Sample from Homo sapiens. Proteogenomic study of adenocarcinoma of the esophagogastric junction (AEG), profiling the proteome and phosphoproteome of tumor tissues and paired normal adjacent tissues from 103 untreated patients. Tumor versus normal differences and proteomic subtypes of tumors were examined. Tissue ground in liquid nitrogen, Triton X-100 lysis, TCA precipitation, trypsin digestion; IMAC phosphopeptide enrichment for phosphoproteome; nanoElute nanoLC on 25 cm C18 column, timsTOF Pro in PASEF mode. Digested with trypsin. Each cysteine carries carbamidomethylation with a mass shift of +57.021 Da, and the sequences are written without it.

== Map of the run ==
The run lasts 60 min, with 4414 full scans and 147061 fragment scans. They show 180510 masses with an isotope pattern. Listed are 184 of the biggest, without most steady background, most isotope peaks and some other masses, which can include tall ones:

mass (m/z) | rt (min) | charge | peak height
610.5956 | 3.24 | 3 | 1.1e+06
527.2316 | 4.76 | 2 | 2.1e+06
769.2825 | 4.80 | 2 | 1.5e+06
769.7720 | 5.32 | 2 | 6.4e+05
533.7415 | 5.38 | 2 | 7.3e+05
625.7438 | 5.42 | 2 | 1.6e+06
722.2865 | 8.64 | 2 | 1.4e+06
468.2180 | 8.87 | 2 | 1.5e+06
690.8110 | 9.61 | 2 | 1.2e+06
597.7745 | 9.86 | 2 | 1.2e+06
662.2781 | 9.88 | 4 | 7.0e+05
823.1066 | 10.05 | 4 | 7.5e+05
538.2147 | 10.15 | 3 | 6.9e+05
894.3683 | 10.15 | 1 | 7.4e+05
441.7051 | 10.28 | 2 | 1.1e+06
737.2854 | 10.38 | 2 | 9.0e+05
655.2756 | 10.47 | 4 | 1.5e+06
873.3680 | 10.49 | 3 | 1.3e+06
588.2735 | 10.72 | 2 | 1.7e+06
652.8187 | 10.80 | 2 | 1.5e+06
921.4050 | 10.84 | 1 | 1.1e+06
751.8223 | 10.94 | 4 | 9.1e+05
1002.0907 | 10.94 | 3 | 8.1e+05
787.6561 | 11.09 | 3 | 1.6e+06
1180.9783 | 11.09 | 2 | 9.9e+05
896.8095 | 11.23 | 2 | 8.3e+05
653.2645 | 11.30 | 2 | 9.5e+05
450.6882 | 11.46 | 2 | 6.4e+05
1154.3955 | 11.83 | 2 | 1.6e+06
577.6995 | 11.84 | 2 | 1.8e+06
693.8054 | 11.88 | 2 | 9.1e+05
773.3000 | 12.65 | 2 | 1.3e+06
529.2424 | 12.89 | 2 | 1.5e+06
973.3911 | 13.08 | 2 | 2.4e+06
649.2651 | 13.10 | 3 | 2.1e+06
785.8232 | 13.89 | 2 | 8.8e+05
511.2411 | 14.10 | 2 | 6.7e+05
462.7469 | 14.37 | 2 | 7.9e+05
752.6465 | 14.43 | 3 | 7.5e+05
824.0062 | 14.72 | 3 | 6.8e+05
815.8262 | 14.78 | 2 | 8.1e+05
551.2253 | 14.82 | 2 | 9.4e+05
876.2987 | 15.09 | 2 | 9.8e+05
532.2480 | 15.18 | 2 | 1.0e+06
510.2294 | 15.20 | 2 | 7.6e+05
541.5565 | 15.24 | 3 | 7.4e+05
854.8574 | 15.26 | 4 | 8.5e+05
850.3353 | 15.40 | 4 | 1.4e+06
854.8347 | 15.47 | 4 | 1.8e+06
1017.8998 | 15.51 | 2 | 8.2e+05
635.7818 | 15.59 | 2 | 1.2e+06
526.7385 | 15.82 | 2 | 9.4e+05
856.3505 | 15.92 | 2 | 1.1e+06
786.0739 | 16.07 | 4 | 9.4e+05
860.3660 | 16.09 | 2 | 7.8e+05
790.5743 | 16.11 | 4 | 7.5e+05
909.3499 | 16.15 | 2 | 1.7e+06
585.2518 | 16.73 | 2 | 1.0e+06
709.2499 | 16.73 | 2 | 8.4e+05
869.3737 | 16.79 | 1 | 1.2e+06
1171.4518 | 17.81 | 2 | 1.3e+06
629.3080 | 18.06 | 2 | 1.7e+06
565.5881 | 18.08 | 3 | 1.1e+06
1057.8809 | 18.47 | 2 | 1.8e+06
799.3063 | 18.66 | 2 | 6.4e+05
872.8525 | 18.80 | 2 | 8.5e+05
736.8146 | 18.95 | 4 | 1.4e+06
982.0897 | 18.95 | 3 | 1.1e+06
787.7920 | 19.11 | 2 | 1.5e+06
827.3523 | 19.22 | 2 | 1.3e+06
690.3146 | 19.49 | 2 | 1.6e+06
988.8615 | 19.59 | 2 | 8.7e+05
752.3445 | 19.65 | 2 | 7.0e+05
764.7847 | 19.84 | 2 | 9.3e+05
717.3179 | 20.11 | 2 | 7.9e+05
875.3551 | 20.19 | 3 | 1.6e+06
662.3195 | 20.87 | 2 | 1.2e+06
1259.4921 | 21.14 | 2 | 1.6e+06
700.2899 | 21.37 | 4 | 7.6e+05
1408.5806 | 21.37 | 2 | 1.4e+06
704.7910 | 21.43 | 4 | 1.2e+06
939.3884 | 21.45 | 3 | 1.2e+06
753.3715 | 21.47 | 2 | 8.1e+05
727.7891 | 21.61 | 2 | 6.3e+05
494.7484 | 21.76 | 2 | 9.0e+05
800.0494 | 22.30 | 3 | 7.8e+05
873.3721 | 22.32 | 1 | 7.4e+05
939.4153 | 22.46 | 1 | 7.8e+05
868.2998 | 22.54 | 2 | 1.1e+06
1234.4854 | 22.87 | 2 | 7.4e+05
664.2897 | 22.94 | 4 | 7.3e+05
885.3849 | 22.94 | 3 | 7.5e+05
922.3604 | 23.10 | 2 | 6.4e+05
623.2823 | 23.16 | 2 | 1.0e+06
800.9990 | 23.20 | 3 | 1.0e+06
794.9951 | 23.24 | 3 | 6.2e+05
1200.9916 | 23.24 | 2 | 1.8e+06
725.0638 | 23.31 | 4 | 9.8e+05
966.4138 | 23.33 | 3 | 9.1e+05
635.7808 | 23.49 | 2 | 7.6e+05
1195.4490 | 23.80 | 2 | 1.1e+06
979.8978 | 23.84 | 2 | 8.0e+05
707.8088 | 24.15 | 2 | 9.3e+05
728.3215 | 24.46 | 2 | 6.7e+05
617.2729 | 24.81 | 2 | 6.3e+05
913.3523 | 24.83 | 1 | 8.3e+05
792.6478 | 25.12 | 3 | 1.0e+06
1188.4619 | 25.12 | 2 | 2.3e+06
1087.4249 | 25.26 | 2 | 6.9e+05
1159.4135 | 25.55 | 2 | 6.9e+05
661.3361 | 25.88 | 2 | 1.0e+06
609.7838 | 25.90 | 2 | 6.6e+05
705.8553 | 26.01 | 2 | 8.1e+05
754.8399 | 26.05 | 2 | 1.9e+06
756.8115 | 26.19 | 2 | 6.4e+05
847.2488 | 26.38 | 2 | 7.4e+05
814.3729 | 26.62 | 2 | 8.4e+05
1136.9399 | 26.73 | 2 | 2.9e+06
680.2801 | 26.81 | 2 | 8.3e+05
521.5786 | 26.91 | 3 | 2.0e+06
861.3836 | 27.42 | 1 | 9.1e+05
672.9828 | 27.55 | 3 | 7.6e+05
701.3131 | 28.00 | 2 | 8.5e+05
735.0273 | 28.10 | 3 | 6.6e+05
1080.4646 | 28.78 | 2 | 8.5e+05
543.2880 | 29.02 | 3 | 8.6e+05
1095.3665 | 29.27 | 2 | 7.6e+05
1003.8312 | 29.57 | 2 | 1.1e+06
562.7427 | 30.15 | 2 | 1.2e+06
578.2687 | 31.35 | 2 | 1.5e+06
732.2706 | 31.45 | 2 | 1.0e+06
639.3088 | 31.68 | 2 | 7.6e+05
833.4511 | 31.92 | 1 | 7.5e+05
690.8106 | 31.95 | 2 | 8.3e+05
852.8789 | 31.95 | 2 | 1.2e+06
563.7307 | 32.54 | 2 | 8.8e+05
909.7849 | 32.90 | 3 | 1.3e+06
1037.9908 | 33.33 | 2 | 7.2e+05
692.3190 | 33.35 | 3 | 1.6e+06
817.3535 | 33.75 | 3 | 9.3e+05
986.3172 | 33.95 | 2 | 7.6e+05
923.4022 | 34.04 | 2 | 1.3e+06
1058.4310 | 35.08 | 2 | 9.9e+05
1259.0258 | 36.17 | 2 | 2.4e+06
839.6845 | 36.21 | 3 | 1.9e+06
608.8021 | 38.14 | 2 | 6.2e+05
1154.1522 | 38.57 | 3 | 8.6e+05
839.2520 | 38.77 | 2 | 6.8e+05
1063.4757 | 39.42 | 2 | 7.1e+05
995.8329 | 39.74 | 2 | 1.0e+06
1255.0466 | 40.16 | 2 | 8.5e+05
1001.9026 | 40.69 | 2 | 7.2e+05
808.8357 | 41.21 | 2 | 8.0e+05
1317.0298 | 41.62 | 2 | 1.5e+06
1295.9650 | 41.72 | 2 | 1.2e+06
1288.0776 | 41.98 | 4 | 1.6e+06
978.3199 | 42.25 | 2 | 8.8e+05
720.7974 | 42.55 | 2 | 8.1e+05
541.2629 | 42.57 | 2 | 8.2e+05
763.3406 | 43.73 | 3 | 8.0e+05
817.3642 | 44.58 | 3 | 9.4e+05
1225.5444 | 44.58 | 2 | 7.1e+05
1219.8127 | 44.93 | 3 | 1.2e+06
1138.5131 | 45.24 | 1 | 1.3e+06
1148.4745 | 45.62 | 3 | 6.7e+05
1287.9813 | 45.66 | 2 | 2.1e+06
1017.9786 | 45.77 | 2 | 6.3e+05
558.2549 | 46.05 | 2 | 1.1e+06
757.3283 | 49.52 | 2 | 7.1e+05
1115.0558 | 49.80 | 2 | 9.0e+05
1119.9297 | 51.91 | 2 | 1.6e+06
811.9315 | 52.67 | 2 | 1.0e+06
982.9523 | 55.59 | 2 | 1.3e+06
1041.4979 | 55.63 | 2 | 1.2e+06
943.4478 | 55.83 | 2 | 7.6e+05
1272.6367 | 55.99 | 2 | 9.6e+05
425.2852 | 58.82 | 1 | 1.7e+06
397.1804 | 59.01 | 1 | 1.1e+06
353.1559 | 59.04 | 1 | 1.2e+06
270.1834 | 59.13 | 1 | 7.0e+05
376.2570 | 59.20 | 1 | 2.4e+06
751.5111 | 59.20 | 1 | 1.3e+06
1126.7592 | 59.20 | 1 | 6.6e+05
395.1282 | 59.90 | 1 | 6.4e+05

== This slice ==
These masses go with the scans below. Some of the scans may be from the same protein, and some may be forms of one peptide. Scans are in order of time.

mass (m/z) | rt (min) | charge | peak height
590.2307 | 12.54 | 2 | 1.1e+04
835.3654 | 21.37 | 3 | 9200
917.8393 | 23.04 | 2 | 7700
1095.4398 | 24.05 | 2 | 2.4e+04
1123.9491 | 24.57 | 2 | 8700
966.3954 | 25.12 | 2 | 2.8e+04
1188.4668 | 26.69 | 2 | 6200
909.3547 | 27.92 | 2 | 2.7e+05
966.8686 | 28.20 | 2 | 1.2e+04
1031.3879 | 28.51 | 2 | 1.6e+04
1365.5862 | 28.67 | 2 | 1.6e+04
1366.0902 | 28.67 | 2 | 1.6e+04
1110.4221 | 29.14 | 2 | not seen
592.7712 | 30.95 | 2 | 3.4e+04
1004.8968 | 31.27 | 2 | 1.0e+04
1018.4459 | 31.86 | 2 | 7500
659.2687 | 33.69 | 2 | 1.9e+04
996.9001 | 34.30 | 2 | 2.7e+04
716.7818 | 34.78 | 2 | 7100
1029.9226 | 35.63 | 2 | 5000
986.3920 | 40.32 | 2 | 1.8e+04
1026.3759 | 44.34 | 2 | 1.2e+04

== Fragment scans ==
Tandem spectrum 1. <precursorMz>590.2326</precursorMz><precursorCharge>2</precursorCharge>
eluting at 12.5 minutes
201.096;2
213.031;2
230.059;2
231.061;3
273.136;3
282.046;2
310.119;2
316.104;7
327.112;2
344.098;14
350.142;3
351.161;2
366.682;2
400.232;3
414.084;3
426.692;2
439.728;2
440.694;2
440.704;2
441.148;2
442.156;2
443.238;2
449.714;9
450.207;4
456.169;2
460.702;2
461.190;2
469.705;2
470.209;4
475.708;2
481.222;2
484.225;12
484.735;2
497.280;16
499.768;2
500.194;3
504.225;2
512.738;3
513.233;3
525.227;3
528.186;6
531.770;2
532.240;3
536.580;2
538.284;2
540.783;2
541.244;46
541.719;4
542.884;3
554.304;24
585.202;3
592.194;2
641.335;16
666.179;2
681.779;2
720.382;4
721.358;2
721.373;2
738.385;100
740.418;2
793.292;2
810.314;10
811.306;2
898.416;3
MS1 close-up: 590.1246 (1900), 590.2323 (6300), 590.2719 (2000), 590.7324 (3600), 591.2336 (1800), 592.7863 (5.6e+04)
Peak identities: 400.232 = y3+ +QPR | 497.280 = y4+ +P | 554.304 = y5+ +G | 641.335 = y6+ +S | 738.385 = y7+ +P | 898.416 = y8+ +C | 449.714 = y8++ | 282.046 = b3+ +GGS[Phospho] | 720.382 = y7-H2O+ | 721.358 = y7-NH3+ | 440.704 = y8-H2O++ | 484.225 = y9-H3PO4++ | 512.738 = y10-H3PO4++ | 344.098 = b4-H3PO4+ | 441.148 = b5-H3PO4+ | 528.186 = b6-H3PO4+ | 585.202 = b7-H3PO4+ | 810.314 = b9-H3PO4+ | 541.244 = precursor-H3PO4++
Peptide call: GGS[Phospho]CPSGPQPR (prob. 0.99)

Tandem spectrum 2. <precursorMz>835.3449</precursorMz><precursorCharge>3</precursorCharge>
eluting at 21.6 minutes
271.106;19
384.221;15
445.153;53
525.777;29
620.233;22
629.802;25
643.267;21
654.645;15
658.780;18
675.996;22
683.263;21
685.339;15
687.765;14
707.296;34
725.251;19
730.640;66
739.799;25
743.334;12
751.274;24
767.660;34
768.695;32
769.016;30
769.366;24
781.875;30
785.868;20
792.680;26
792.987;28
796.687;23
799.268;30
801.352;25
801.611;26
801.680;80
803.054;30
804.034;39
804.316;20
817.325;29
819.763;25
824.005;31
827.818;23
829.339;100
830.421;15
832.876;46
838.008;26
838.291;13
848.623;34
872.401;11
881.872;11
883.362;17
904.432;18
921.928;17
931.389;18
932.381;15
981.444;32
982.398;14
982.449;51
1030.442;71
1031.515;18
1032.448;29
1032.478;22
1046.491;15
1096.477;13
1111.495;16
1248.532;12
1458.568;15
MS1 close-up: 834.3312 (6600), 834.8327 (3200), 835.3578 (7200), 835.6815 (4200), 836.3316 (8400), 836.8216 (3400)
Peak identities: 881.872 = y14++ | 931.389 = y15++ +V | 1030.442 = y17++ +PT | 445.153 = b4+ | 643.267 = b6+ +PT | 982.398 = b17++ | 832.876 = y14-H3PO4++ | 981.444 = y17-H3PO4++ | 829.339 = precursor-H2O+++
Peptide call: EGEEPTVYSDEEEPKDES[Phospho]ARK (prob. 0.45); or EGEEPTVYS[Phospho]DEEEPKDESARK (prob. 0.15)
Same sequence; the site is what is uncertain.

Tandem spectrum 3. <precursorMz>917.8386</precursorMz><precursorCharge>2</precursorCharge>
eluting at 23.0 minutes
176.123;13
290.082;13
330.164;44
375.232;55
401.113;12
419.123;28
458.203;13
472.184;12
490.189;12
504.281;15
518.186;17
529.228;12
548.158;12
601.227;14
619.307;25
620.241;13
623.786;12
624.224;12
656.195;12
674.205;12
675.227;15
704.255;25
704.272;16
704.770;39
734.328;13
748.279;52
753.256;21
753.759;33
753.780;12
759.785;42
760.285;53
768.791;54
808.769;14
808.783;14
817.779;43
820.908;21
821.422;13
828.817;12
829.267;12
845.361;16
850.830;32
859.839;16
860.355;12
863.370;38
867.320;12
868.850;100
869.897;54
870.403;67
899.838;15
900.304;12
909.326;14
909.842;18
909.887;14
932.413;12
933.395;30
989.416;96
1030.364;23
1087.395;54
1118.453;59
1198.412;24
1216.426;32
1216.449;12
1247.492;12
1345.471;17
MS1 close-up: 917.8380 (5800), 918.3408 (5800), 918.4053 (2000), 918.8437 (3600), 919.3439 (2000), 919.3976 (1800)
Peak identities: 375.232 = y3+ +SLR | 504.281 = y4+ +E | 619.307 = y5+ +D | 734.328 = y6+ +D | 863.370 = y7+ +E | 1030.364 = y8+ +S[Phospho] | 1087.395 = y9+ +G | 1216.426 = y10+ +E | 1345.471 = y11+ +E | 753.256 = y12++ +C | 817.779 = y13++ +E | 867.320 = y14++ +V | 330.164 = b3+ +TVE | 490.189 = b4+ +C | 748.279 = b6+ +EE | 845.361 = y7-H2O+ | 989.416 = y9-H3PO4+ | 1118.453 = y10-H3PO4+ | 1198.412 = y10-H2O+ | 1247.492 = y11-H3PO4+ | 704.272 = y12-H3PO4++ | 768.791 = y13-H3PO4++ | 808.769 = y13-H2O++ | 472.184 = b4-H2O+ | 601.227 = b5-H2O+ | 868.850 = precursor-H3PO4++ | 909.326 = precursor-NH3++ | 290.082 = internal-EC | 401.113 = internal-ECE-H2O | 419.123 = internal-ECE | 518.186 = internal-VECE | 753.759 = y12++ iso1
Peptide call: TVECEEGS[Phospho]EDDESLR (prob. 0.99)

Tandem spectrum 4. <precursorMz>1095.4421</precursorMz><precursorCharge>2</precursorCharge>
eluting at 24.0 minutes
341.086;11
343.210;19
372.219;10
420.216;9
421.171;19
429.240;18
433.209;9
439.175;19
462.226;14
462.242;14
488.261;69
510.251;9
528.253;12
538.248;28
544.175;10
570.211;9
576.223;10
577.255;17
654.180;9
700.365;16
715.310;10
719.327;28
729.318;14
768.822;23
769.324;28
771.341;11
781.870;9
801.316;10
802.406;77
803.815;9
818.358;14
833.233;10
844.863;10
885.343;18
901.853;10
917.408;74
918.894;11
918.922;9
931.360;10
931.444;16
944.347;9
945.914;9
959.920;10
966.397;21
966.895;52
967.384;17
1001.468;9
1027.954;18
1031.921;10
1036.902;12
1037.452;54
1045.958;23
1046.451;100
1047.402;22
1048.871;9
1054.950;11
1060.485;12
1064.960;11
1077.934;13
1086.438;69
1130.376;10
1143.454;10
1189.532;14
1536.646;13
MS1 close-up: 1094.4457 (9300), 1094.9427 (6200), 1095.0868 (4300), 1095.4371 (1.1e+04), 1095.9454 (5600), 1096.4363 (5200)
Peak identities: 462.226 = y4+ | 577.255 = y5+ +D | 802.406 = y7+ +PK | 931.444 = y8+ +E | 1060.485 = y9+ +E | 1189.532 = y10+ +E | 966.397 = y16++ | 719.327 = b6+ | 1130.376 = b9+ +S[Phospho]DE | 1536.646 = y13-H3PO4+ | 768.822 = y13-H3PO4++ | 818.358 = y14-H3PO4++ | 917.408 = y16-H3PO4++ | 439.175 = b4-H2O+ | 538.248 = b5-H2O+ | 1046.451 = precursor-H3PO4++ | 1086.438 = precursor-H2O++ | 769.324 = y13-H3PO4++ iso1
Peptide call: EEPTVYS[Phospho]DEEEPKDESAR (prob. 0.99)

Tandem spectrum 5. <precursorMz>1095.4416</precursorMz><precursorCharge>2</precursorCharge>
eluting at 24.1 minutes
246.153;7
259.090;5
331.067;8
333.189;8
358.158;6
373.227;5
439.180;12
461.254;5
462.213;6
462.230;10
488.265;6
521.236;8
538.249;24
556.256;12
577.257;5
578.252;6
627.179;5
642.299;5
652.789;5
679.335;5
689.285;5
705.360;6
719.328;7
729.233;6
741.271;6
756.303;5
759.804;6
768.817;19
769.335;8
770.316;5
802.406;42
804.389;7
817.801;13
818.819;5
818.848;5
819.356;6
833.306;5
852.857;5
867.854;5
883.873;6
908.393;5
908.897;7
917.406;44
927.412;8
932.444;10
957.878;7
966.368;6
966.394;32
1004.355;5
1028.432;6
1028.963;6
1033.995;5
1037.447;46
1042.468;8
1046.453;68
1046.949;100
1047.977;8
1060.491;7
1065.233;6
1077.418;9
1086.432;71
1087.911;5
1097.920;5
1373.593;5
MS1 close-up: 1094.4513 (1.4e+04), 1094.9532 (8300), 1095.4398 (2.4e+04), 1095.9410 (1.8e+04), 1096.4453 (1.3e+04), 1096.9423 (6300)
Same precursor as scan 4 and at about the same time. Recurring here: scan 4's b6+, y4+, y5+, y7+, y9+ and y16++.
Peak identities: 246.153 = y2+ +AR | 333.189 = y3+ +S | 462.230 = y4+ +E | 577.257 = y5+ +D | 705.360 = y6+ +K | 802.406 = y7+ +P | 1060.491 = y9+ +EE | 652.789 = y11++ +DE | 817.801 = y13++ +YS[Phospho] | 966.394 = y16++ +PTV | 259.090 = b2+ +EE | 556.256 = b5+ +PTV | 719.328 = b6+ +Y | 1042.468 = y9-H2O+ | 1373.593 = y12-H3PO4+ | 768.817 = y13-H3PO4++ | 917.406 = y16-H3PO4++ | 957.878 = y16-NH3++ | 439.180 = b4-H2O+ | 538.249 = b5-H2O+ | 1046.453 = precursor-H3PO4++ | 1086.432 = precursor-H2O++ | 331.067 = internal-YS[Phospho] | 1046.949 = precursor-H3PO4++ iso1
Peptide call: EEPTVYS[Phospho]DEEEPKDESAR (prob. 0.99)

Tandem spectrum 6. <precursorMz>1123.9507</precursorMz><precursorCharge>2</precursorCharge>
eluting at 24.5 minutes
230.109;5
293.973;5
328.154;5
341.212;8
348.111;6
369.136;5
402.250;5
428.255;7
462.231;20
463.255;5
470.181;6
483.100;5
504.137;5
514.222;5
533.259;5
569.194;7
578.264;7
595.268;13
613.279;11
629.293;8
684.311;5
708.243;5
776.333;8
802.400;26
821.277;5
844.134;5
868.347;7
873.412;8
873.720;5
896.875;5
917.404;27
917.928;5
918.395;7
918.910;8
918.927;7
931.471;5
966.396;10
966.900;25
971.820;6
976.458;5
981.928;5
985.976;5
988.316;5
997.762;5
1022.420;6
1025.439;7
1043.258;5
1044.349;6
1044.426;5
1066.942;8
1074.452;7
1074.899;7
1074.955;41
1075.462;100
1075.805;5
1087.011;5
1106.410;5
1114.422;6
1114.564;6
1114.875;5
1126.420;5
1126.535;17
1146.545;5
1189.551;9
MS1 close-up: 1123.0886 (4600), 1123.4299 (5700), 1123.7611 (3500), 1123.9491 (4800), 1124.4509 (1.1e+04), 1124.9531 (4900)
Compared with scan 4, the neutral mass is about 57.02 Da heavier. Recurring here: scan 4's y4+, y7+, y10+ and y16++. Moved by the same mass: scan 4's b6+ to 776.333 (b7+ here).
Peak identities: 462.231 = y4+ | 802.400 = y7+ +PKD | 1189.551 = y10+ +EEE | 595.268 = y10++ | 966.396 = y16++ | 514.222 = b5+ | 613.279 = b6+ +V | 776.333 = b7+ +Y | 917.404 = y16-H3PO4++ | 981.928 = y17-H3PO4++ | 1022.420 = y17-NH3++ | 1074.955 = precursor-H3PO4++ | 1075.462 = precursor-H3PO4++ iso1
Peptide call: GEEPTVYS[Phospho]DEEEPKDESAR (prob. 0.75)

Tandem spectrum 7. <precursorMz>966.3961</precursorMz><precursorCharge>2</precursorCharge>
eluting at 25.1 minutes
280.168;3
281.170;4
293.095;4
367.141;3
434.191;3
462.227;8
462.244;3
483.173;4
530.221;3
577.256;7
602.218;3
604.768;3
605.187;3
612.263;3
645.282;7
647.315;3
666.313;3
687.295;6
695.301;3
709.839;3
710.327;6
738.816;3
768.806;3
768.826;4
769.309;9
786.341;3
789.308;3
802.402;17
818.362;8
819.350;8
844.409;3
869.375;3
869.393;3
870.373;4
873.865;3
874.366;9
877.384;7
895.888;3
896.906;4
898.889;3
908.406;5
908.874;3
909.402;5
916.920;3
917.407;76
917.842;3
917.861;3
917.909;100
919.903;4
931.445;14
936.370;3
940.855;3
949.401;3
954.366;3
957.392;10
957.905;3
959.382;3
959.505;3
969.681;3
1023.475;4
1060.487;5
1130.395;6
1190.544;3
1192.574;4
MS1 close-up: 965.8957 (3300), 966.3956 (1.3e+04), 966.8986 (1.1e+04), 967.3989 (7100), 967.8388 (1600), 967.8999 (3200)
Compared with scan 5, this peptide measures about 258.09 Da lighter. Shared peaks include scan 5's y4+, y5+, y7+ and y9+.
Peak identities: 462.227 = y4+ | 577.256 = y5+ +D | 802.402 = y7+ +PK | 931.445 = y8+ +E | 1060.487 = y9+ +E | 917.861 = y15++ | 1130.395 = b9+ | 687.295 = y12-H3PO4++ | 768.826 = y13-H3PO4++ | 818.362 = y14-H3PO4++ | 280.168 = b3-H2O+ | 645.282 = b6-H3PO4+ | 917.407 = precursor-H3PO4++ | 957.392 = precursor-H2O++ | 917.909 = precursor-H3PO4++ iso1
Peptide call: PTVYS[Phospho]DEEEPKDESAR (prob. 0.99)

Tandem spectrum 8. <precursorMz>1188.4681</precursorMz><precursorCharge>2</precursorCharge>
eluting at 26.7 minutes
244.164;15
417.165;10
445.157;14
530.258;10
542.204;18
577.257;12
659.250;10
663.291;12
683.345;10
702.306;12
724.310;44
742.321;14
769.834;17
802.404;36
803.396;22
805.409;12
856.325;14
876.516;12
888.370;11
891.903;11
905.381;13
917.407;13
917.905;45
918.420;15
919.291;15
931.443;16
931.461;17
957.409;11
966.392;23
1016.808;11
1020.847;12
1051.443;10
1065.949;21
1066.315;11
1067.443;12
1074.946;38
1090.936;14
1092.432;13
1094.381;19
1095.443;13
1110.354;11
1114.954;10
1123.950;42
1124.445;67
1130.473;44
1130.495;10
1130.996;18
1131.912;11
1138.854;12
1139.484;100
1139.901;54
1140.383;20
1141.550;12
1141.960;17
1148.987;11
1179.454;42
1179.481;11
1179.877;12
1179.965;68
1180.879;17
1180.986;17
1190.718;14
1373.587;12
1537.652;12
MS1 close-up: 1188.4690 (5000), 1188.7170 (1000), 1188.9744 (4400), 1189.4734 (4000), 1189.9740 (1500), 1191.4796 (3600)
Against scan 4, the neutral mass is about 186.05 Da heavier. Shared peaks include that scan's y5+, y7+, y8+ and y16++. Moved by the same mass: that scan's b6+ to 905.381 (b8+ here).
Peak identities: 577.257 = y5+ | 802.404 = y7+ +PK | 931.443 = y8+ +E | 966.392 = y16++ | 1095.443 = y18++ +EE | 1123.950 = y19++ +G | 445.157 = b4+ | 542.204 = b5+ +P | 742.321 = b7+ +TV | 905.381 = b8+ +Y | 1373.587 = y12-H3PO4+ | 917.407 = y16-H3PO4++ | 957.409 = y16-H2O++ | 1074.946 = y19-H3PO4++ | 1114.954 = y19-H2O++ | 724.310 = b7-H2O+ | 1139.484 = precursor-H3PO4++ | 1179.481 = precursor-H2O++ | 1179.965 = precursor-NH3++ | 1124.445 = y19++ iso1
Peptide call: EGEEPTVYS[Phospho]DEEEPKDESAR (prob. 0.90)

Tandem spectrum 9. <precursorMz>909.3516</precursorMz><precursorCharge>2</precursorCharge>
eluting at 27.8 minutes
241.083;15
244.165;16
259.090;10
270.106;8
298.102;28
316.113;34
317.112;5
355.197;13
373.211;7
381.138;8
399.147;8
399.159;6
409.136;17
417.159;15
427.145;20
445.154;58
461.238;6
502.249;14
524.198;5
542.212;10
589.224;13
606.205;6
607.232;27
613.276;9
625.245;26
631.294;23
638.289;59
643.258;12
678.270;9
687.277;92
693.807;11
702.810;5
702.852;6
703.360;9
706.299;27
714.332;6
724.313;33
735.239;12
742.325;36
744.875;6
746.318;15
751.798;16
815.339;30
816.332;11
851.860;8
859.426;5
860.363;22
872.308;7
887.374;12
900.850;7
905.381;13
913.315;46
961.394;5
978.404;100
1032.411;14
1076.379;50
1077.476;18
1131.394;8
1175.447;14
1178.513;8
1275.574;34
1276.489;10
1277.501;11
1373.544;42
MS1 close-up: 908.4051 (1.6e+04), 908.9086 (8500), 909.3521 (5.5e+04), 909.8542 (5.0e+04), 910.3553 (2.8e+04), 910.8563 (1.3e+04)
Relative to scan 8, the neutral mass is about 558.23 Da lighter. Recurring here: that scan's b4+, b5+, b7+ and b8+. Moved by the same mass, divided by the ion's charge: scan 8's y7+ to 244.165 (y2+ here), y8+ to 373.211 (y3+ here), y16++ to 687.277 (y11++ here).
Peak identities: 244.165 = y2+ +PK | 373.211 = y3+ +E | 502.249 = y4+ +E | 631.294 = y5+ +E | 746.318 = y6+ +D | 913.315 = y7+ +S[Phospho] | 1076.379 = y8+ +Y | 1175.447 = y9+ +V | 1276.489 = y10+ +T | 1373.544 = y11+ +P | 687.277 = y11++ | 751.798 = y12++ +E | 316.113 = b3+ +EGE | 445.154 = b4+ +E | 542.212 = b5+ +P | 643.258 = b6+ +T | 742.325 = b7+ +V | 905.381 = b8+ +Y | 355.197 = y3-H2O+ | 613.276 = y5-H2O+ | 815.339 = y7-H3PO4+ | 978.404 = y8-H3PO4+ | 1077.476 = y9-H3PO4+ | 1178.513 = y10-H3PO4+ | 1275.574 = y11-H3PO4+ | 638.289 = y11-H3PO4++ | 678.270 = y11-H2O++ | 702.810 = y12-H3PO4++ | 298.102 = b3-H2O+ | 427.145 = b4-H2O+ | 524.198 = b5-H2O+ | 625.245 = b6-H2O+ | 724.313 = b7-H2O+ | 887.374 = b8-H2O+ | 417.159 = a4+ | 714.332 = a7+ | 860.363 = precursor-H3PO4++ | 900.850 = precursor-NH3++ | 241.083 = internal-EE-H2O | 259.090 = internal-EE | 461.238 = internal-PTVY | 1277.501 = y10+ iso1
Peptide call: EGEEPTVYS[Phospho]DEEEPK (prob. 0.98)

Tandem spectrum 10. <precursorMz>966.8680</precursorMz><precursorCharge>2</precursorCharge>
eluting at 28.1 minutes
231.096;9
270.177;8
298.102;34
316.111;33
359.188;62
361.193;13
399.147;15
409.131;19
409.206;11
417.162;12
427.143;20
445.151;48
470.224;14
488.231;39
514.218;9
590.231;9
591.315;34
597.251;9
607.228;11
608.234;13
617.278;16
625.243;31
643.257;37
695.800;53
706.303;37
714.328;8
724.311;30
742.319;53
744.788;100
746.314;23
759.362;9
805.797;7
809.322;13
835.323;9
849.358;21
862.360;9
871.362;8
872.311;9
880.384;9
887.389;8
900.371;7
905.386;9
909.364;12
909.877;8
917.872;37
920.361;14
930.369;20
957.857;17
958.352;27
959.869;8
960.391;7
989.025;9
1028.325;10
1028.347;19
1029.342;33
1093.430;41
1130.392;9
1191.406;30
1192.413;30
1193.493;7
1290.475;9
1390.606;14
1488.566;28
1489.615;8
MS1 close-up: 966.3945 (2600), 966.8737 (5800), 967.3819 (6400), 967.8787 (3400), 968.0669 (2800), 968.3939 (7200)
Compared with scan 9, this peptide measures about 115.03 Da heavier. The peaks in common include that scan's b3+, b4+, b6+, b7+ and b8+. Shifted by that mass: scan 9's y2+ to 359.188 (y3+ here), y3+ to 488.231 (y4+ here), y4+ to 617.278 (y5+ here), y5+ to 746.314 (y6+ here), y7+ to 1028.347 (y8+ here).
Peak identities: 359.188 = y3+ +PKD | 488.231 = y4+ +E | 617.278 = y5+ +E | 746.314 = y6+ +E | 1028.347 = y8+ +S[Phospho]D | 1191.406 = y9+ +Y | 1290.475 = y10+ +V | 1488.566 = y12+ +PT | 744.788 = y12++ | 809.322 = y13++ +E | 316.111 = b3+ +EGE | 445.151 = b4+ +E | 643.257 = b6+ +PT | 742.319 = b7+ +V | 905.386 = b8+ +Y | 470.224 = y4-H2O+ | 930.369 = y8-H3PO4+ | 1093.430 = y9-H3PO4+ | 1390.606 = y12-H3PO4+ | 695.800 = y12-H3PO4++ | 298.102 = b3-H2O+ | 427.143 = b4-H2O+ | 625.243 = b6-H2O+ | 724.311 = b7-H2O+ | 887.389 = b8-H2O+ | 417.162 = a4+ | 714.328 = a7+ | 917.872 = precursor-H3PO4++ | 957.857 = precursor-H2O++ | 958.352 = precursor-NH3++ | 1192.413 = y9+ iso1
Peptide call: EGEEPTVYS[Phospho]DEEEPKD (prob. 0.99)

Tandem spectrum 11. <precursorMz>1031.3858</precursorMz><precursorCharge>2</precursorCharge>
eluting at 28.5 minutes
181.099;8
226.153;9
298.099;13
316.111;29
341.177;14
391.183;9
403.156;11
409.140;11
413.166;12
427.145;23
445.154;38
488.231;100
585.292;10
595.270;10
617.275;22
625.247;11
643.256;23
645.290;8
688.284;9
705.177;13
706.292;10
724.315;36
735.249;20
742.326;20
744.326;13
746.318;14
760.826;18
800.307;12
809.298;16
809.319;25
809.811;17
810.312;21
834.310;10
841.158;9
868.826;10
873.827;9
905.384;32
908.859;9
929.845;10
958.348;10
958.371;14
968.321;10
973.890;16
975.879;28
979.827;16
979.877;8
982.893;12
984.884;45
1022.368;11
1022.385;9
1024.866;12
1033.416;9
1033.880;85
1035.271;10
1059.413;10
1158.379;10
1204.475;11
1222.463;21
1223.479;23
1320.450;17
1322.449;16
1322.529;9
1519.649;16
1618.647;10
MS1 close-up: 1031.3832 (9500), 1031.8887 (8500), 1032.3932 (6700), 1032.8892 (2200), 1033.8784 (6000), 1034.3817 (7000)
Relative to scan 10, this peptide measures about 129.04 Da heavier. The peaks in common include that scan's b3+, b4+, b6+, b7+ and b8+. Shifted by that mass, divided by the ion's charge: scan 10's y3+ to 488.231 (y4+ here), y4+ to 617.275 (y5+ here), y5+ to 746.318 (y6+ here), y9+ to 1320.450 (y10+ here), y12++ to 809.319 (y13++ here).
Peak identities: 391.183 = y3+ +KDE | 488.231 = y4+ +P | 617.275 = y5+ +E | 746.318 = y6+ +E | 1320.450 = y10+ | 809.319 = y13++ +PTV | 873.827 = y14++ +E | 316.111 = b3+ +EGE | 445.154 = b4+ +E | 643.256 = b6+ +PT | 742.326 = b7+ +V | 905.384 = b8+ +Y | 1059.413 = y9-H3PO4+ | 1222.463 = y10-H3PO4+ | 1519.649 = y13-H3PO4+ | 800.307 = y13-H2O++ | 929.845 = y15-NH3++ | 958.348 = y16-NH3++ | 298.099 = b3-H2O+ | 427.145 = b4-H2O+ | 625.247 = b6-H2O+ | 724.315 = b7-H2O+ | 908.859 = b16-H3PO4++ | 1022.385 = precursor-H2O++ | 226.153 = internal-PK | 413.166 = internal-GEEP
Peptide call: EGEEPTVYS[Phospho]DEEEPKDE (prob. 0.99)

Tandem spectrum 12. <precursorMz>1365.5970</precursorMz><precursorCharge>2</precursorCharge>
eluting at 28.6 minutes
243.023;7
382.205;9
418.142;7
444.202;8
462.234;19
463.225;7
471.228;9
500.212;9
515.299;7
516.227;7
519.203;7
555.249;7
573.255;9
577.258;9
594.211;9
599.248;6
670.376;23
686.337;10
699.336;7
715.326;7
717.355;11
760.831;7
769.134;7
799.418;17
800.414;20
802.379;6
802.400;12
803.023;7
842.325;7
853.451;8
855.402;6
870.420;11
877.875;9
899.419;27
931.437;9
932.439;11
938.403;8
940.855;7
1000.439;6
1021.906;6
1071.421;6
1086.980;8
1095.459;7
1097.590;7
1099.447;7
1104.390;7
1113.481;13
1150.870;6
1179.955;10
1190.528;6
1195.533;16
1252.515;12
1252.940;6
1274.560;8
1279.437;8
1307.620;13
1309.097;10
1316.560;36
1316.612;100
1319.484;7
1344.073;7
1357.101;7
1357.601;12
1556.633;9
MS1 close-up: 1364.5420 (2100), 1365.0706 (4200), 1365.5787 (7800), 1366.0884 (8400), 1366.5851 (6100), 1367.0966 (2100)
Peak identities: 462.234 = y4+ | 577.258 = y5+ +D | 802.400 = y7+ +PK | 931.437 = y8+ +E | 1095.459 = y18++ | 1252.515 = y21++ +KEG | 670.376 = b6+ | 799.418 = b7+ +E | 1021.906 = y17-H2O++ | 1179.955 = y20-NH3++ | 1190.528 = b20-H2O++ | 1316.612 = precursor-H3PO4++ | 1357.101 = precursor-NH3++ | 932.439 = y8+ iso1 | 1357.601 = precursor-NH3++ iso1
Peptide call: LLKEGEEPTVYS[Phospho]DEEEPKDESAR (prob. 0.50); or LLKEGEEPTVY[Phospho]SDEEEPKDESAR (prob. 0.20); or LLKEGEEPT[Phospho]VYSDEEEPKDESAR (prob. 0.20)
Same sequence; the site is what is uncertain.

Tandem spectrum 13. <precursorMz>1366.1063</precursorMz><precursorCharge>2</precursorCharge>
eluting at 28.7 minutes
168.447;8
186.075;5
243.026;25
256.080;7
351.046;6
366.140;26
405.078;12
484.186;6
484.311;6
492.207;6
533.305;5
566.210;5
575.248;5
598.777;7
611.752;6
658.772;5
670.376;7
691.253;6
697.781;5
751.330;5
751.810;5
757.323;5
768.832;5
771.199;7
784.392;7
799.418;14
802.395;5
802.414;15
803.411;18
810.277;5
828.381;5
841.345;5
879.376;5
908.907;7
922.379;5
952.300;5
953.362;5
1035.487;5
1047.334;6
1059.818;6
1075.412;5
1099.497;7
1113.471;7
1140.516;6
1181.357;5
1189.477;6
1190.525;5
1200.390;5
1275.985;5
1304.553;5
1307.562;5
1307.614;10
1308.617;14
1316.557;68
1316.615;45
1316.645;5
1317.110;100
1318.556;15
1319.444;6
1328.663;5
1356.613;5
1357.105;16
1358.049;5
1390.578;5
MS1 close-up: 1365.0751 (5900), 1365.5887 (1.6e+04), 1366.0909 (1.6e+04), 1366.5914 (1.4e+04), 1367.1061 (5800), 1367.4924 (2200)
Peak identities: 802.414 = y7+ | 1304.553 = y11+ | 484.311 = b4+ | 670.376 = b6+ +GE | 799.418 = b7+ +E | 784.392 = y7-H2O+ | 768.832 = y13-H3PO4++ | 1328.663 = b12-H3PO4+ | 1190.525 = b20-H2O++ | 1316.615 = precursor-H3PO4++ | 1356.613 = precursor-H2O++ | 1357.105 = precursor-NH3++ | 803.411 = y7+ iso1 | 1317.110 = precursor-H3PO4++ iso1
Peptide call: LLKEGEEPTVYS[Phospho]DEEEPKDESAR picked at isotope +1 (prob. 0.50); or LLKEGEEPT[Phospho]VYSDEEEPKDESAR picked at isotope +1 (prob. 0.10); or LLKEGEEPTVYSDEEEPKDES[Phospho]AR picked at isotope +1 (prob. 0.10)
Same sequence; the site is what is uncertain.

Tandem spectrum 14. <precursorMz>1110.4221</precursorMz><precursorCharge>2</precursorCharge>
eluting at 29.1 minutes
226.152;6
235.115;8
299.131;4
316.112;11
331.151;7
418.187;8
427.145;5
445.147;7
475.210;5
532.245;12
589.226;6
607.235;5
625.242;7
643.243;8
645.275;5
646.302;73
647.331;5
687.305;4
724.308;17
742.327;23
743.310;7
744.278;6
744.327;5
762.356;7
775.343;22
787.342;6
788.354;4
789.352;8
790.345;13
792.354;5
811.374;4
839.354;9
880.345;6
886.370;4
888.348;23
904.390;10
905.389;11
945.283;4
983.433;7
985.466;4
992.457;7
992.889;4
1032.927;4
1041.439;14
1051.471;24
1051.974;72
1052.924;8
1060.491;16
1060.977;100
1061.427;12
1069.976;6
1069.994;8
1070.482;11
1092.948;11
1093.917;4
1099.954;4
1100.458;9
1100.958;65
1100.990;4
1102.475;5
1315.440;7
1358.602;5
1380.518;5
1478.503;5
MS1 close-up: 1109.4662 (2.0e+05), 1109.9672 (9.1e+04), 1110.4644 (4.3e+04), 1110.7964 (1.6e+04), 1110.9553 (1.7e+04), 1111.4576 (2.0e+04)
Against scan 8, the neutral mass is about 156.09 Da lighter. Shared peaks include that scan's b7+ and b8+. Moved by the same mass, divided by the ion's charge: that scan's y7+ to 646.302 (y6+ here), y8+ to 775.343 (y7+ here), y16++ to 888.348 (y15++ here).
Peak identities: 646.302 = y6+ | 775.343 = y7+ +E | 904.390 = y8+ +E | 1315.440 = y11+ +S[Phospho]DE | 1478.503 = y12+ +Y | 888.348 = y15++ +PTV | 316.112 = b3+ +EGE | 742.327 = b7+ | 905.389 = b8+ +Y | 886.370 = y8-H2O+ | 1380.518 = y12-H3PO4+ | 839.354 = y15-H3PO4++ | 427.145 = b4-H2O+ | 625.242 = b6-H2O+ | 724.308 = b7-H2O+ | 1061.427 = precursor-H3PO4++
Peptide call: EGEEPTVYS[Phospho]DEEEPKDESA (prob. 0.90)

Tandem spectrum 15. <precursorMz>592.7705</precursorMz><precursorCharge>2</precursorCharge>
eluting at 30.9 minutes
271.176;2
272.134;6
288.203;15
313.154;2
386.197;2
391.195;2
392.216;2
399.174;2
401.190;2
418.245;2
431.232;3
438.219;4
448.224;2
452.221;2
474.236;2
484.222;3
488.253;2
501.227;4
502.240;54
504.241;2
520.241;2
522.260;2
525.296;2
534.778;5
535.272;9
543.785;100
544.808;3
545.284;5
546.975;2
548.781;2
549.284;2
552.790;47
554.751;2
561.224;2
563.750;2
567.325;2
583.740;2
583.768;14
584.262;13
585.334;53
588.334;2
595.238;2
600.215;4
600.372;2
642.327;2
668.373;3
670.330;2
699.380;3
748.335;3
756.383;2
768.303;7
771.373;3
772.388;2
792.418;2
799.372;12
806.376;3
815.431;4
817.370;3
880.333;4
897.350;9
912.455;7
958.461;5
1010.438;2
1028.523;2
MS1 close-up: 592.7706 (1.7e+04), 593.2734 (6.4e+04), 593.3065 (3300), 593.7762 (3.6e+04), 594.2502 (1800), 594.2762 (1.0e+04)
Peak identities: 288.203 = y2+ +LR | 585.334 = y5+ +PAE | 272.134 = b2+ +RD | 600.215 = b4+ +FT[Phospho] | 768.303 = b6+ +PA | 897.350 = b7+ +E | 1010.438 = b8+ +L | 271.176 = y2-NH3+ | 567.325 = y5-H2O+ | 668.373 = y6-H3PO4+ | 748.335 = y6-H2O+ | 815.431 = y7-H3PO4+ | 401.190 = b3-H2O+ | 502.240 = b4-H3PO4+ | 670.330 = b6-H3PO4+ | 799.372 = b7-H3PO4+ | 880.333 = b7-NH3+ | 912.455 = b8-H3PO4+ | 543.785 = precursor-H3PO4++ | 583.768 = precursor-H2O++ | 584.262 = precursor-NH3++
Peptide call: RDFT[Phospho]PAELR (prob. 0.99)

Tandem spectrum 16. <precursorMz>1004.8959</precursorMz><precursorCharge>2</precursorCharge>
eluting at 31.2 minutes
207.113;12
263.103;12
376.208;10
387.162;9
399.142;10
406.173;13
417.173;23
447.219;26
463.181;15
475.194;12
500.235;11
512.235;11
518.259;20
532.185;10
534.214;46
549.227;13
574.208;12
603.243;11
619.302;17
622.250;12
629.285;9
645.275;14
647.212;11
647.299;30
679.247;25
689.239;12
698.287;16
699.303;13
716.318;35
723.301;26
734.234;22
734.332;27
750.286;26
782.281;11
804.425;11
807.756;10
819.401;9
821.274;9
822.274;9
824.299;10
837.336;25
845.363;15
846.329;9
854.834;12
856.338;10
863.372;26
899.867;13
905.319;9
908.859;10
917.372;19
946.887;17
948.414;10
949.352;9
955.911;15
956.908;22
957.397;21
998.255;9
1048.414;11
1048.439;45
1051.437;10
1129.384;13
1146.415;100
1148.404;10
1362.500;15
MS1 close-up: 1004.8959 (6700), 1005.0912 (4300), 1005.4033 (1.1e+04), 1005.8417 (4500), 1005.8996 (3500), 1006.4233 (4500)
Peak identities: 647.212 = y5+ | 734.234 = y6+ +S | 821.274 = y7+ +S | 1146.415 = y10+ +PNN | 1362.500 = y12+ +SE | 447.219 = b4+ | 518.259 = b5+ +A | 647.299 = b6+ +E | 734.332 = b7+ +S | 863.372 = b8+ +E | 549.227 = y5-H3PO4+ | 723.301 = y7-H3PO4+ | 837.336 = y8-H3PO4+ | 1048.439 = y10-H3PO4+ | 1129.384 = y10-NH3+ | 629.285 = b6-H2O+ | 716.318 = b7-H2O+ | 845.363 = b8-H2O+ | 619.302 = a6+ | 955.911 = precursor-H3PO4++ | 263.103 = internal-FD | 463.181 = internal-FDAE | 822.274 = y7+ iso1
Peptide call: IAFDAESEPNNSSGS[Phospho]M[Oxidation]EK (prob. 0.98)

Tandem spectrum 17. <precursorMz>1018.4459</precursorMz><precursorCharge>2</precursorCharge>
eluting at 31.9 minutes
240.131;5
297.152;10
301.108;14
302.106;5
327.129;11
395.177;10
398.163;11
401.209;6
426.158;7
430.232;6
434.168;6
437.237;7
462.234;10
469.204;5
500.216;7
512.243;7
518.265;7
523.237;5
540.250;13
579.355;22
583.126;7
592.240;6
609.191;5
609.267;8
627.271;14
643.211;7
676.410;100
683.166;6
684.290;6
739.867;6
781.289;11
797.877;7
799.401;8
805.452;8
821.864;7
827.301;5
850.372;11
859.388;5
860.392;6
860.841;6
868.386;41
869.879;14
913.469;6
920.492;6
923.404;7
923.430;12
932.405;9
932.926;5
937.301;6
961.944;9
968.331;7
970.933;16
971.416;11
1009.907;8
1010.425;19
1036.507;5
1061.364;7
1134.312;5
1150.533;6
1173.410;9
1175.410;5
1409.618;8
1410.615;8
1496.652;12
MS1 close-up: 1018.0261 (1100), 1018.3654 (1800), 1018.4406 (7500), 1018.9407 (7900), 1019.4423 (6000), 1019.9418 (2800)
Peak identities: 579.355 = y5+ | 676.410 = y6+ +P | 805.452 = y7+ +E | 920.492 = y8+ +D | 1150.533 = y10+ +DD | 1409.618 = y13+ +GDS | 1496.652 = y14+ +S | 868.386 = y17++ +PAA | 932.405 = y18++ +Q | 301.108 = b3+ +GDQ | 398.163 = b4+ +P | 469.204 = b5+ +A | 540.250 = b6+ +A | 627.271 = b7+ +S | 684.290 = b8+ +G | 859.388 = y17-H2O++ | 923.404 = y18-H2O++ | 609.267 = b7-H2O+ | 512.243 = a6+ | 240.131 = internal-PAA | 297.152 = internal-QPA | 1410.615 = y13+ iso1
Peptide call: GDQPAASGDSDDDEPPPLPR (prob. 0.99)

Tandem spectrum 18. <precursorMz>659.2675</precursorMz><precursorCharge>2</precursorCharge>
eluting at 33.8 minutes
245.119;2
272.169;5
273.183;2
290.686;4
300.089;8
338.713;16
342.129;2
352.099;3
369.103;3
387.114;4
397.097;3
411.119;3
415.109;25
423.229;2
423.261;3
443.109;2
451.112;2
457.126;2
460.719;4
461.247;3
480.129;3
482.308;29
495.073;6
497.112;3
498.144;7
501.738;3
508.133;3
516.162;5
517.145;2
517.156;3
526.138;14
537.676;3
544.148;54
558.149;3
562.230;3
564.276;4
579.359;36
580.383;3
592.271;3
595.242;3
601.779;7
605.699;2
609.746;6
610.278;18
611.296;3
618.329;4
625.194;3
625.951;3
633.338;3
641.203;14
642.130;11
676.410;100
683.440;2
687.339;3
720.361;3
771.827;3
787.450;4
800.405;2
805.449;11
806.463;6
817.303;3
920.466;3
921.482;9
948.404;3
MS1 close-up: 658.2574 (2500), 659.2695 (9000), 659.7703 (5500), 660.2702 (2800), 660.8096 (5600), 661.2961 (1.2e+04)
Relative to scan 17, the neutral mass is about 718.36 Da lighter. Recurring here: scan 17's y5+, y6+ and y7+.
Peak identities: 272.169 = y2+ +PR | 482.308 = y4+ +PL | 579.359 = y5+ +P | 676.410 = y6+ +P | 338.713 = y6++ | 805.449 = y7+ +E | 920.466 = y8+ +D | 642.130 = b5+ | 787.450 = y7-H2O+ | 415.109 = b4-H3PO4+ | 495.073 = b4-H2O+ | 544.148 = b5-H3PO4+ | 641.203 = b6-H3PO4+ | 948.404 = b9-H3PO4+ | 610.278 = precursor-H3PO4++ | 342.129 = internal-DEP
Peptide call: S[Phospho]DDDEPPPLPR (prob. 0.99)

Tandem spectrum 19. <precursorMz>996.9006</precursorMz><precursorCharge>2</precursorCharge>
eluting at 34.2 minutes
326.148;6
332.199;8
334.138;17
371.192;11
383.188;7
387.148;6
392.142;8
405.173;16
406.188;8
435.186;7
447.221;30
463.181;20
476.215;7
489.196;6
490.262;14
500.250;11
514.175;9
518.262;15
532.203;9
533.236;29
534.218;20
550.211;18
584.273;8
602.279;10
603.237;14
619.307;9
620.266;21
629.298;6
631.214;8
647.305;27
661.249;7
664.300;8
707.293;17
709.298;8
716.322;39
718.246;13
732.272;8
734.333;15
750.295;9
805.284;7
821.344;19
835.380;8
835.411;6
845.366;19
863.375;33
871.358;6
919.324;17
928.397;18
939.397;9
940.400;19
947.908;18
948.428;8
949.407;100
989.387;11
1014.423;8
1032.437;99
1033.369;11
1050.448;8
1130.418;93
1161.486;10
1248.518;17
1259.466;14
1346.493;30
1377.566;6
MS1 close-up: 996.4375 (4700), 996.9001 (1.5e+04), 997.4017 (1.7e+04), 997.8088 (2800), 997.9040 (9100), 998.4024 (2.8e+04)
Compared with scan 16, this peptide measures about 15.99 Da lighter. Recurring here: that scan's b4+, b5+, b6+, b7+ and b8+. Moved by the same mass: that scan's y5+ to 631.214, y6+ to 718.246, y7+ to 805.284, y10+ to 1130.418, y12+ to 1346.493.
Peak identities: 631.214 = y5+ | 718.246 = y6+ +S | 805.284 = y7+ +S | 919.324 = y8+ +N | 1033.369 = y9+ +N | 1130.418 = y10+ +P | 1259.466 = y11+ +E | 1346.493 = y12+ +S | 332.199 = b3+ +IAF | 447.221 = b4+ +D | 518.262 = b5+ +A | 647.305 = b6+ +E | 734.333 = b7+ +S | 863.375 = b8+ +E | 476.215 = y4-H3PO4+ | 533.236 = y5-H3PO4+ | 620.266 = y6-H3PO4+ | 707.293 = y7-H3PO4+ | 821.344 = y8-H3PO4+ | 1032.437 = y10-H3PO4+ | 1161.486 = y11-H3PO4+ | 1248.518 = y12-H3PO4+ | 1377.566 = y13-H3PO4+ | 500.250 = b5-H2O+ | 629.298 = b6-H2O+ | 716.322 = b7-H2O+ | 845.366 = b8-H2O+ | 619.307 = a6+ | 835.380 = a8+ | 947.908 = precursor-H3PO4++ | 326.148 = internal-PNN | 334.138 = internal-AFD | 463.181 = internal-FDAE
Peptide call: IAFDAESEPNNSSGS[Phospho]MEK (prob. 0.98)

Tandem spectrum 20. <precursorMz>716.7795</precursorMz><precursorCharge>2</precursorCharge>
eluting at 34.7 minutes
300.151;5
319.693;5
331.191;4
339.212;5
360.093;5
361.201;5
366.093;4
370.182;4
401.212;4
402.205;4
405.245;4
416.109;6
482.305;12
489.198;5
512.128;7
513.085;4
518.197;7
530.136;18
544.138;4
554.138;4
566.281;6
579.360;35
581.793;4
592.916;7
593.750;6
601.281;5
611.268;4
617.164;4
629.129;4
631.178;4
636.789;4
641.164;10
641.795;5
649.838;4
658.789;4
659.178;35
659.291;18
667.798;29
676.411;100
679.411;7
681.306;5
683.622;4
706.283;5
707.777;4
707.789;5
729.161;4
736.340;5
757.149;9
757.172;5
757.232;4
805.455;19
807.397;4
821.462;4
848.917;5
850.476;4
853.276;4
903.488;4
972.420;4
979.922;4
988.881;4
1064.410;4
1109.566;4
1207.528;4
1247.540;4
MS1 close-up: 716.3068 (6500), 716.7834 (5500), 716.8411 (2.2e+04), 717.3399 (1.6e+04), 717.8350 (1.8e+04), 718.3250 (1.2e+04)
Compared with scan 18, the neutral mass is about 115.02 Da heavier. Recurring here: scan 18's y4+, y5+, y6+ and y7+. Moved by the same mass: that scan's b5+ to 757.149 (b6+ here).
Peak identities: 482.305 = y4+ | 579.360 = y5+ +P | 676.411 = y6+ +P | 805.455 = y7+ +E | 513.085 = b4+ | 757.149 = b6+ +DE | 530.136 = b5-H3PO4+ | 659.178 = b6-H3PO4+ | 853.276 = b8-H3PO4+ | 729.161 = a6+ | 667.798 = precursor-H3PO4++ | 707.777 = precursor-H2O++ | 405.245 = internal-PPPL
Peptide call: DS[Phospho]DDDEPPPLPR (prob. 0.90)

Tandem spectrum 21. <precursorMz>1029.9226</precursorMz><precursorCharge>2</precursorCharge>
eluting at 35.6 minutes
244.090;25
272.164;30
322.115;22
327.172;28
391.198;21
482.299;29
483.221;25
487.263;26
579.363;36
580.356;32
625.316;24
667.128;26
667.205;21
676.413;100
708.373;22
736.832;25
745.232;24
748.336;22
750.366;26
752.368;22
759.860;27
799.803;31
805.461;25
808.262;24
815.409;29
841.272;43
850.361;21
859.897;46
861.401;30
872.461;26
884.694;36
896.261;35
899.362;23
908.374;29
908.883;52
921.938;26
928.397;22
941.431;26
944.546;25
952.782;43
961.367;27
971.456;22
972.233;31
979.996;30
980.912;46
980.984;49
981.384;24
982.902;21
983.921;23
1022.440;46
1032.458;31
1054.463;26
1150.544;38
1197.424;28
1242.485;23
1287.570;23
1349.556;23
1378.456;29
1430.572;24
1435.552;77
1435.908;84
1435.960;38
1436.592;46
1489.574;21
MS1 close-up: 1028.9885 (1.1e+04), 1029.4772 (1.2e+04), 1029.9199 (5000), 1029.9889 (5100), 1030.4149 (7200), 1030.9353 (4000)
Compared with scan 20, the neutral mass is about 626.29 Da heavier. The peaks in common include that scan's y4+, y5+, y6+ and y7+.
Peak identities: 482.299 = y4+ | 579.363 = y5+ +P | 676.413 = y6+ +P | 805.461 = y7+ +E | 1150.544 = y10+ +DDD | 1489.574 = y13+ +GDS[Phospho] | 908.374 = y17++ | 244.090 = b2+ +DQ | 483.221 = b5+ +PAA | 899.362 = y17-H2O++ | 980.912 = precursor-H3PO4++ | 908.883 = y17++ iso1
Peptide call: DQPAASGDS[Phospho]DDDEPPPLPR (prob. 0.65); or DQPAAS[Phospho]GDSDDDEPPPLPR (prob. 0.25)
Same sequence; the site is what is uncertain.

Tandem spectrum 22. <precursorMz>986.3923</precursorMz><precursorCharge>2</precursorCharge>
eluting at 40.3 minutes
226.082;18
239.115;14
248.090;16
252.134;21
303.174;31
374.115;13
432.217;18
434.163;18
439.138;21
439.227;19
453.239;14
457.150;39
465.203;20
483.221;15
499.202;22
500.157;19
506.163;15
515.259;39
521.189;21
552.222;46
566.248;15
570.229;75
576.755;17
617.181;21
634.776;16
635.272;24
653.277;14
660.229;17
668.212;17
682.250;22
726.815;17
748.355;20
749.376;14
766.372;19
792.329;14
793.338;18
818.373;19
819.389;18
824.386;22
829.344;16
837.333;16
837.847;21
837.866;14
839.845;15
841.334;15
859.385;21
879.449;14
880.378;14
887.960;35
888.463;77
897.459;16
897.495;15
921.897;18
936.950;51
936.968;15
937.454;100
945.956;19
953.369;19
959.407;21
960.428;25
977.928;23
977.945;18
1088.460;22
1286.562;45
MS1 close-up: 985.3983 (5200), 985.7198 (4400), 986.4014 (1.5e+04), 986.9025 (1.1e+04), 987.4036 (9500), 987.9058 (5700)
Peak identities: 248.090 = y2+ +DN | 434.163 = y3+ +W | 521.189 = y4+ +S | 959.407 = y8+ | 1088.460 = y9+ +E | 1286.562 = y11+ +PT | 841.334 = y7-NH3+ | 634.776 = y11-H2O++ | 635.272 = y11-NH3++ | 837.333 = y15-H3PO4++ | 668.212 = b6-H2O+
Peptide call: LSSCS[Phospho]APTETHSLSWDN (prob. 0.40); or LSS[Phospho]CSAPTETHSLSWDN (prob. 0.25); or LS[Phospho]SCSAPTETHSLSWDN (prob. 0.25)
Same sequence; the site is what is uncertain.

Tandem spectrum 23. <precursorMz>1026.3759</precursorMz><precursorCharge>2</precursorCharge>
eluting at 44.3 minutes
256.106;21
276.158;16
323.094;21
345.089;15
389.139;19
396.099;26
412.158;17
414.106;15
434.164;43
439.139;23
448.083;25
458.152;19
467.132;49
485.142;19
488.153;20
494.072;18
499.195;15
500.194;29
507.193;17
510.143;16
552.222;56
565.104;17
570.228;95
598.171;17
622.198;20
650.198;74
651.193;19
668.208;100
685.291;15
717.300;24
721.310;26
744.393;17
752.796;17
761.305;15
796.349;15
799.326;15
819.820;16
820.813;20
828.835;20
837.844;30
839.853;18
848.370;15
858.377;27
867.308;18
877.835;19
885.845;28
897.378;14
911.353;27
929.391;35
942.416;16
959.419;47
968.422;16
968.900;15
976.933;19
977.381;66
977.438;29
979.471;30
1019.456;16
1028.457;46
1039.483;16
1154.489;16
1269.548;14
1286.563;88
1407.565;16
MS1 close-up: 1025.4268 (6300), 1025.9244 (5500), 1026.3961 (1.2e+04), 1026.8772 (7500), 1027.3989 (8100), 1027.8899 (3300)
Peak identities: 434.164 = y3+ +WDN | 721.310 = y6+ +SLS | 858.377 = y7+ +H | 959.419 = y8+ +T | 1286.563 = y11+ +PTE | 1269.548 = y11-NH3+ | 877.835 = y15-NH3++ | 510.143 = b4-H2O+ | 668.208 = b6-H3PO4+ | 717.300 = b13-H3PO4++ | 911.353 = b16-H3PO4++ | 977.381 = precursor-H3PO4++
Peptide call: LS[Phospho]SCS[Phospho]APTETHSLSWDN (prob. 0.40); or LS[Phospho]S[Phospho]CSAPTETHSLSWDN (prob. 0.30); or LSS[Phospho]CS[Phospho]APTETHSLSWDN (prob. 0.15)
Same sequence; the site is what is uncertain.

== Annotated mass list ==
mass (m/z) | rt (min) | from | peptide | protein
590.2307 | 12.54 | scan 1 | GGS[Phospho]CPSGPQPR | CCR10
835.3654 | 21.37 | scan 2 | EGEEPTVYSDEEEPKDES[Phospho]ARK (only a guess) | PGRMC1, if the peptide is right
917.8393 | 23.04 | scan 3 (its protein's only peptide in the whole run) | TVECEEGS[Phospho]EDDESLR | CPSF3 (rests on one peptide)
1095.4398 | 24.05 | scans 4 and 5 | EEPTVYS[Phospho]DEEEPKDESAR | PGRMC1
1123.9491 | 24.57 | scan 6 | GEEPTVYS[Phospho]DEEEPKDESAR (uncertain) | PGRMC1, if the peptide is right
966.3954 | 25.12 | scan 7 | PTVYS[Phospho]DEEEPKDESAR | PGRMC1
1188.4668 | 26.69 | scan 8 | EGEEPTVYS[Phospho]DEEEPKDESAR | PGRMC1
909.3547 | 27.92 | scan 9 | EGEEPTVYS[Phospho]DEEEPK | PGRMC1
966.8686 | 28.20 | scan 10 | EGEEPTVYS[Phospho]DEEEPKD | PGRMC1
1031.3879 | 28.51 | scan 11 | EGEEPTVYS[Phospho]DEEEPKDE | PGRMC1
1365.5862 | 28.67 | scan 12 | LLKEGEEPTVYS[Phospho]DEEEPKDESAR (site uncertain) | PGRMC1
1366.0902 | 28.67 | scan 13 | LLKEGEEPTVYS[Phospho]DEEEPKDESAR picked at isotope +1 (uncertain) | PGRMC1, if the peptide is right
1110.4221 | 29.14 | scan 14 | EGEEPTVYS[Phospho]DEEEPKDESA | PGRMC1
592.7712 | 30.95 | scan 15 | RDFT[Phospho]PAELR | PGRMC1
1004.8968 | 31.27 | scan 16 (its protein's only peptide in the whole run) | IAFDAESEPNNSSGS[Phospho]M[Oxidation]EK | ELMO1 (rests on one peptide)
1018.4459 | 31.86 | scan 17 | GDQPAASGDSDDDEPPPLPR | PGRMC1
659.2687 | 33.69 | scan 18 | S[Phospho]DDDEPPPLPR | PGRMC1
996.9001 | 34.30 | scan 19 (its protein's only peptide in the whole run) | IAFDAESEPNNSSGS[Phospho]MEK | ELMO1 (rests on one peptide)
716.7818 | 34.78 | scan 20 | DS[Phospho]DDDEPPPLPR | PGRMC1
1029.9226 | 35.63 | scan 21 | DQPAASGDS[Phospho]DDDEPPPLPR (site uncertain) | PGRMC1
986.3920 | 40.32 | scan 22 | LSSCS[Phospho]APTETHSLSWDN (site uncertain) | CCR10
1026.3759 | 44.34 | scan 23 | LS[Phospho]SCS[Phospho]APTETHSLSWDN (site uncertain) | CCR10

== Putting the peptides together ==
- Scans 1, 22 and 23: 2 peptides of C-C chemokine receptor type 10 (CCR10, P46092). These scans cover residues 327-337 and 346-362 of its 362 residues.
- Scans 4, 5, 7, 8, 9, 10, 11, 12, 14, 15, 17, 18, 20 and 21: 13 peptides of Membrane-associated progesterone receptor component 1 (PGRMC1, O00264). These scans cover residues 48-67, 71-79 and 170-192 of its 195 residues. Scans 2, 6 and 13 may belong here too.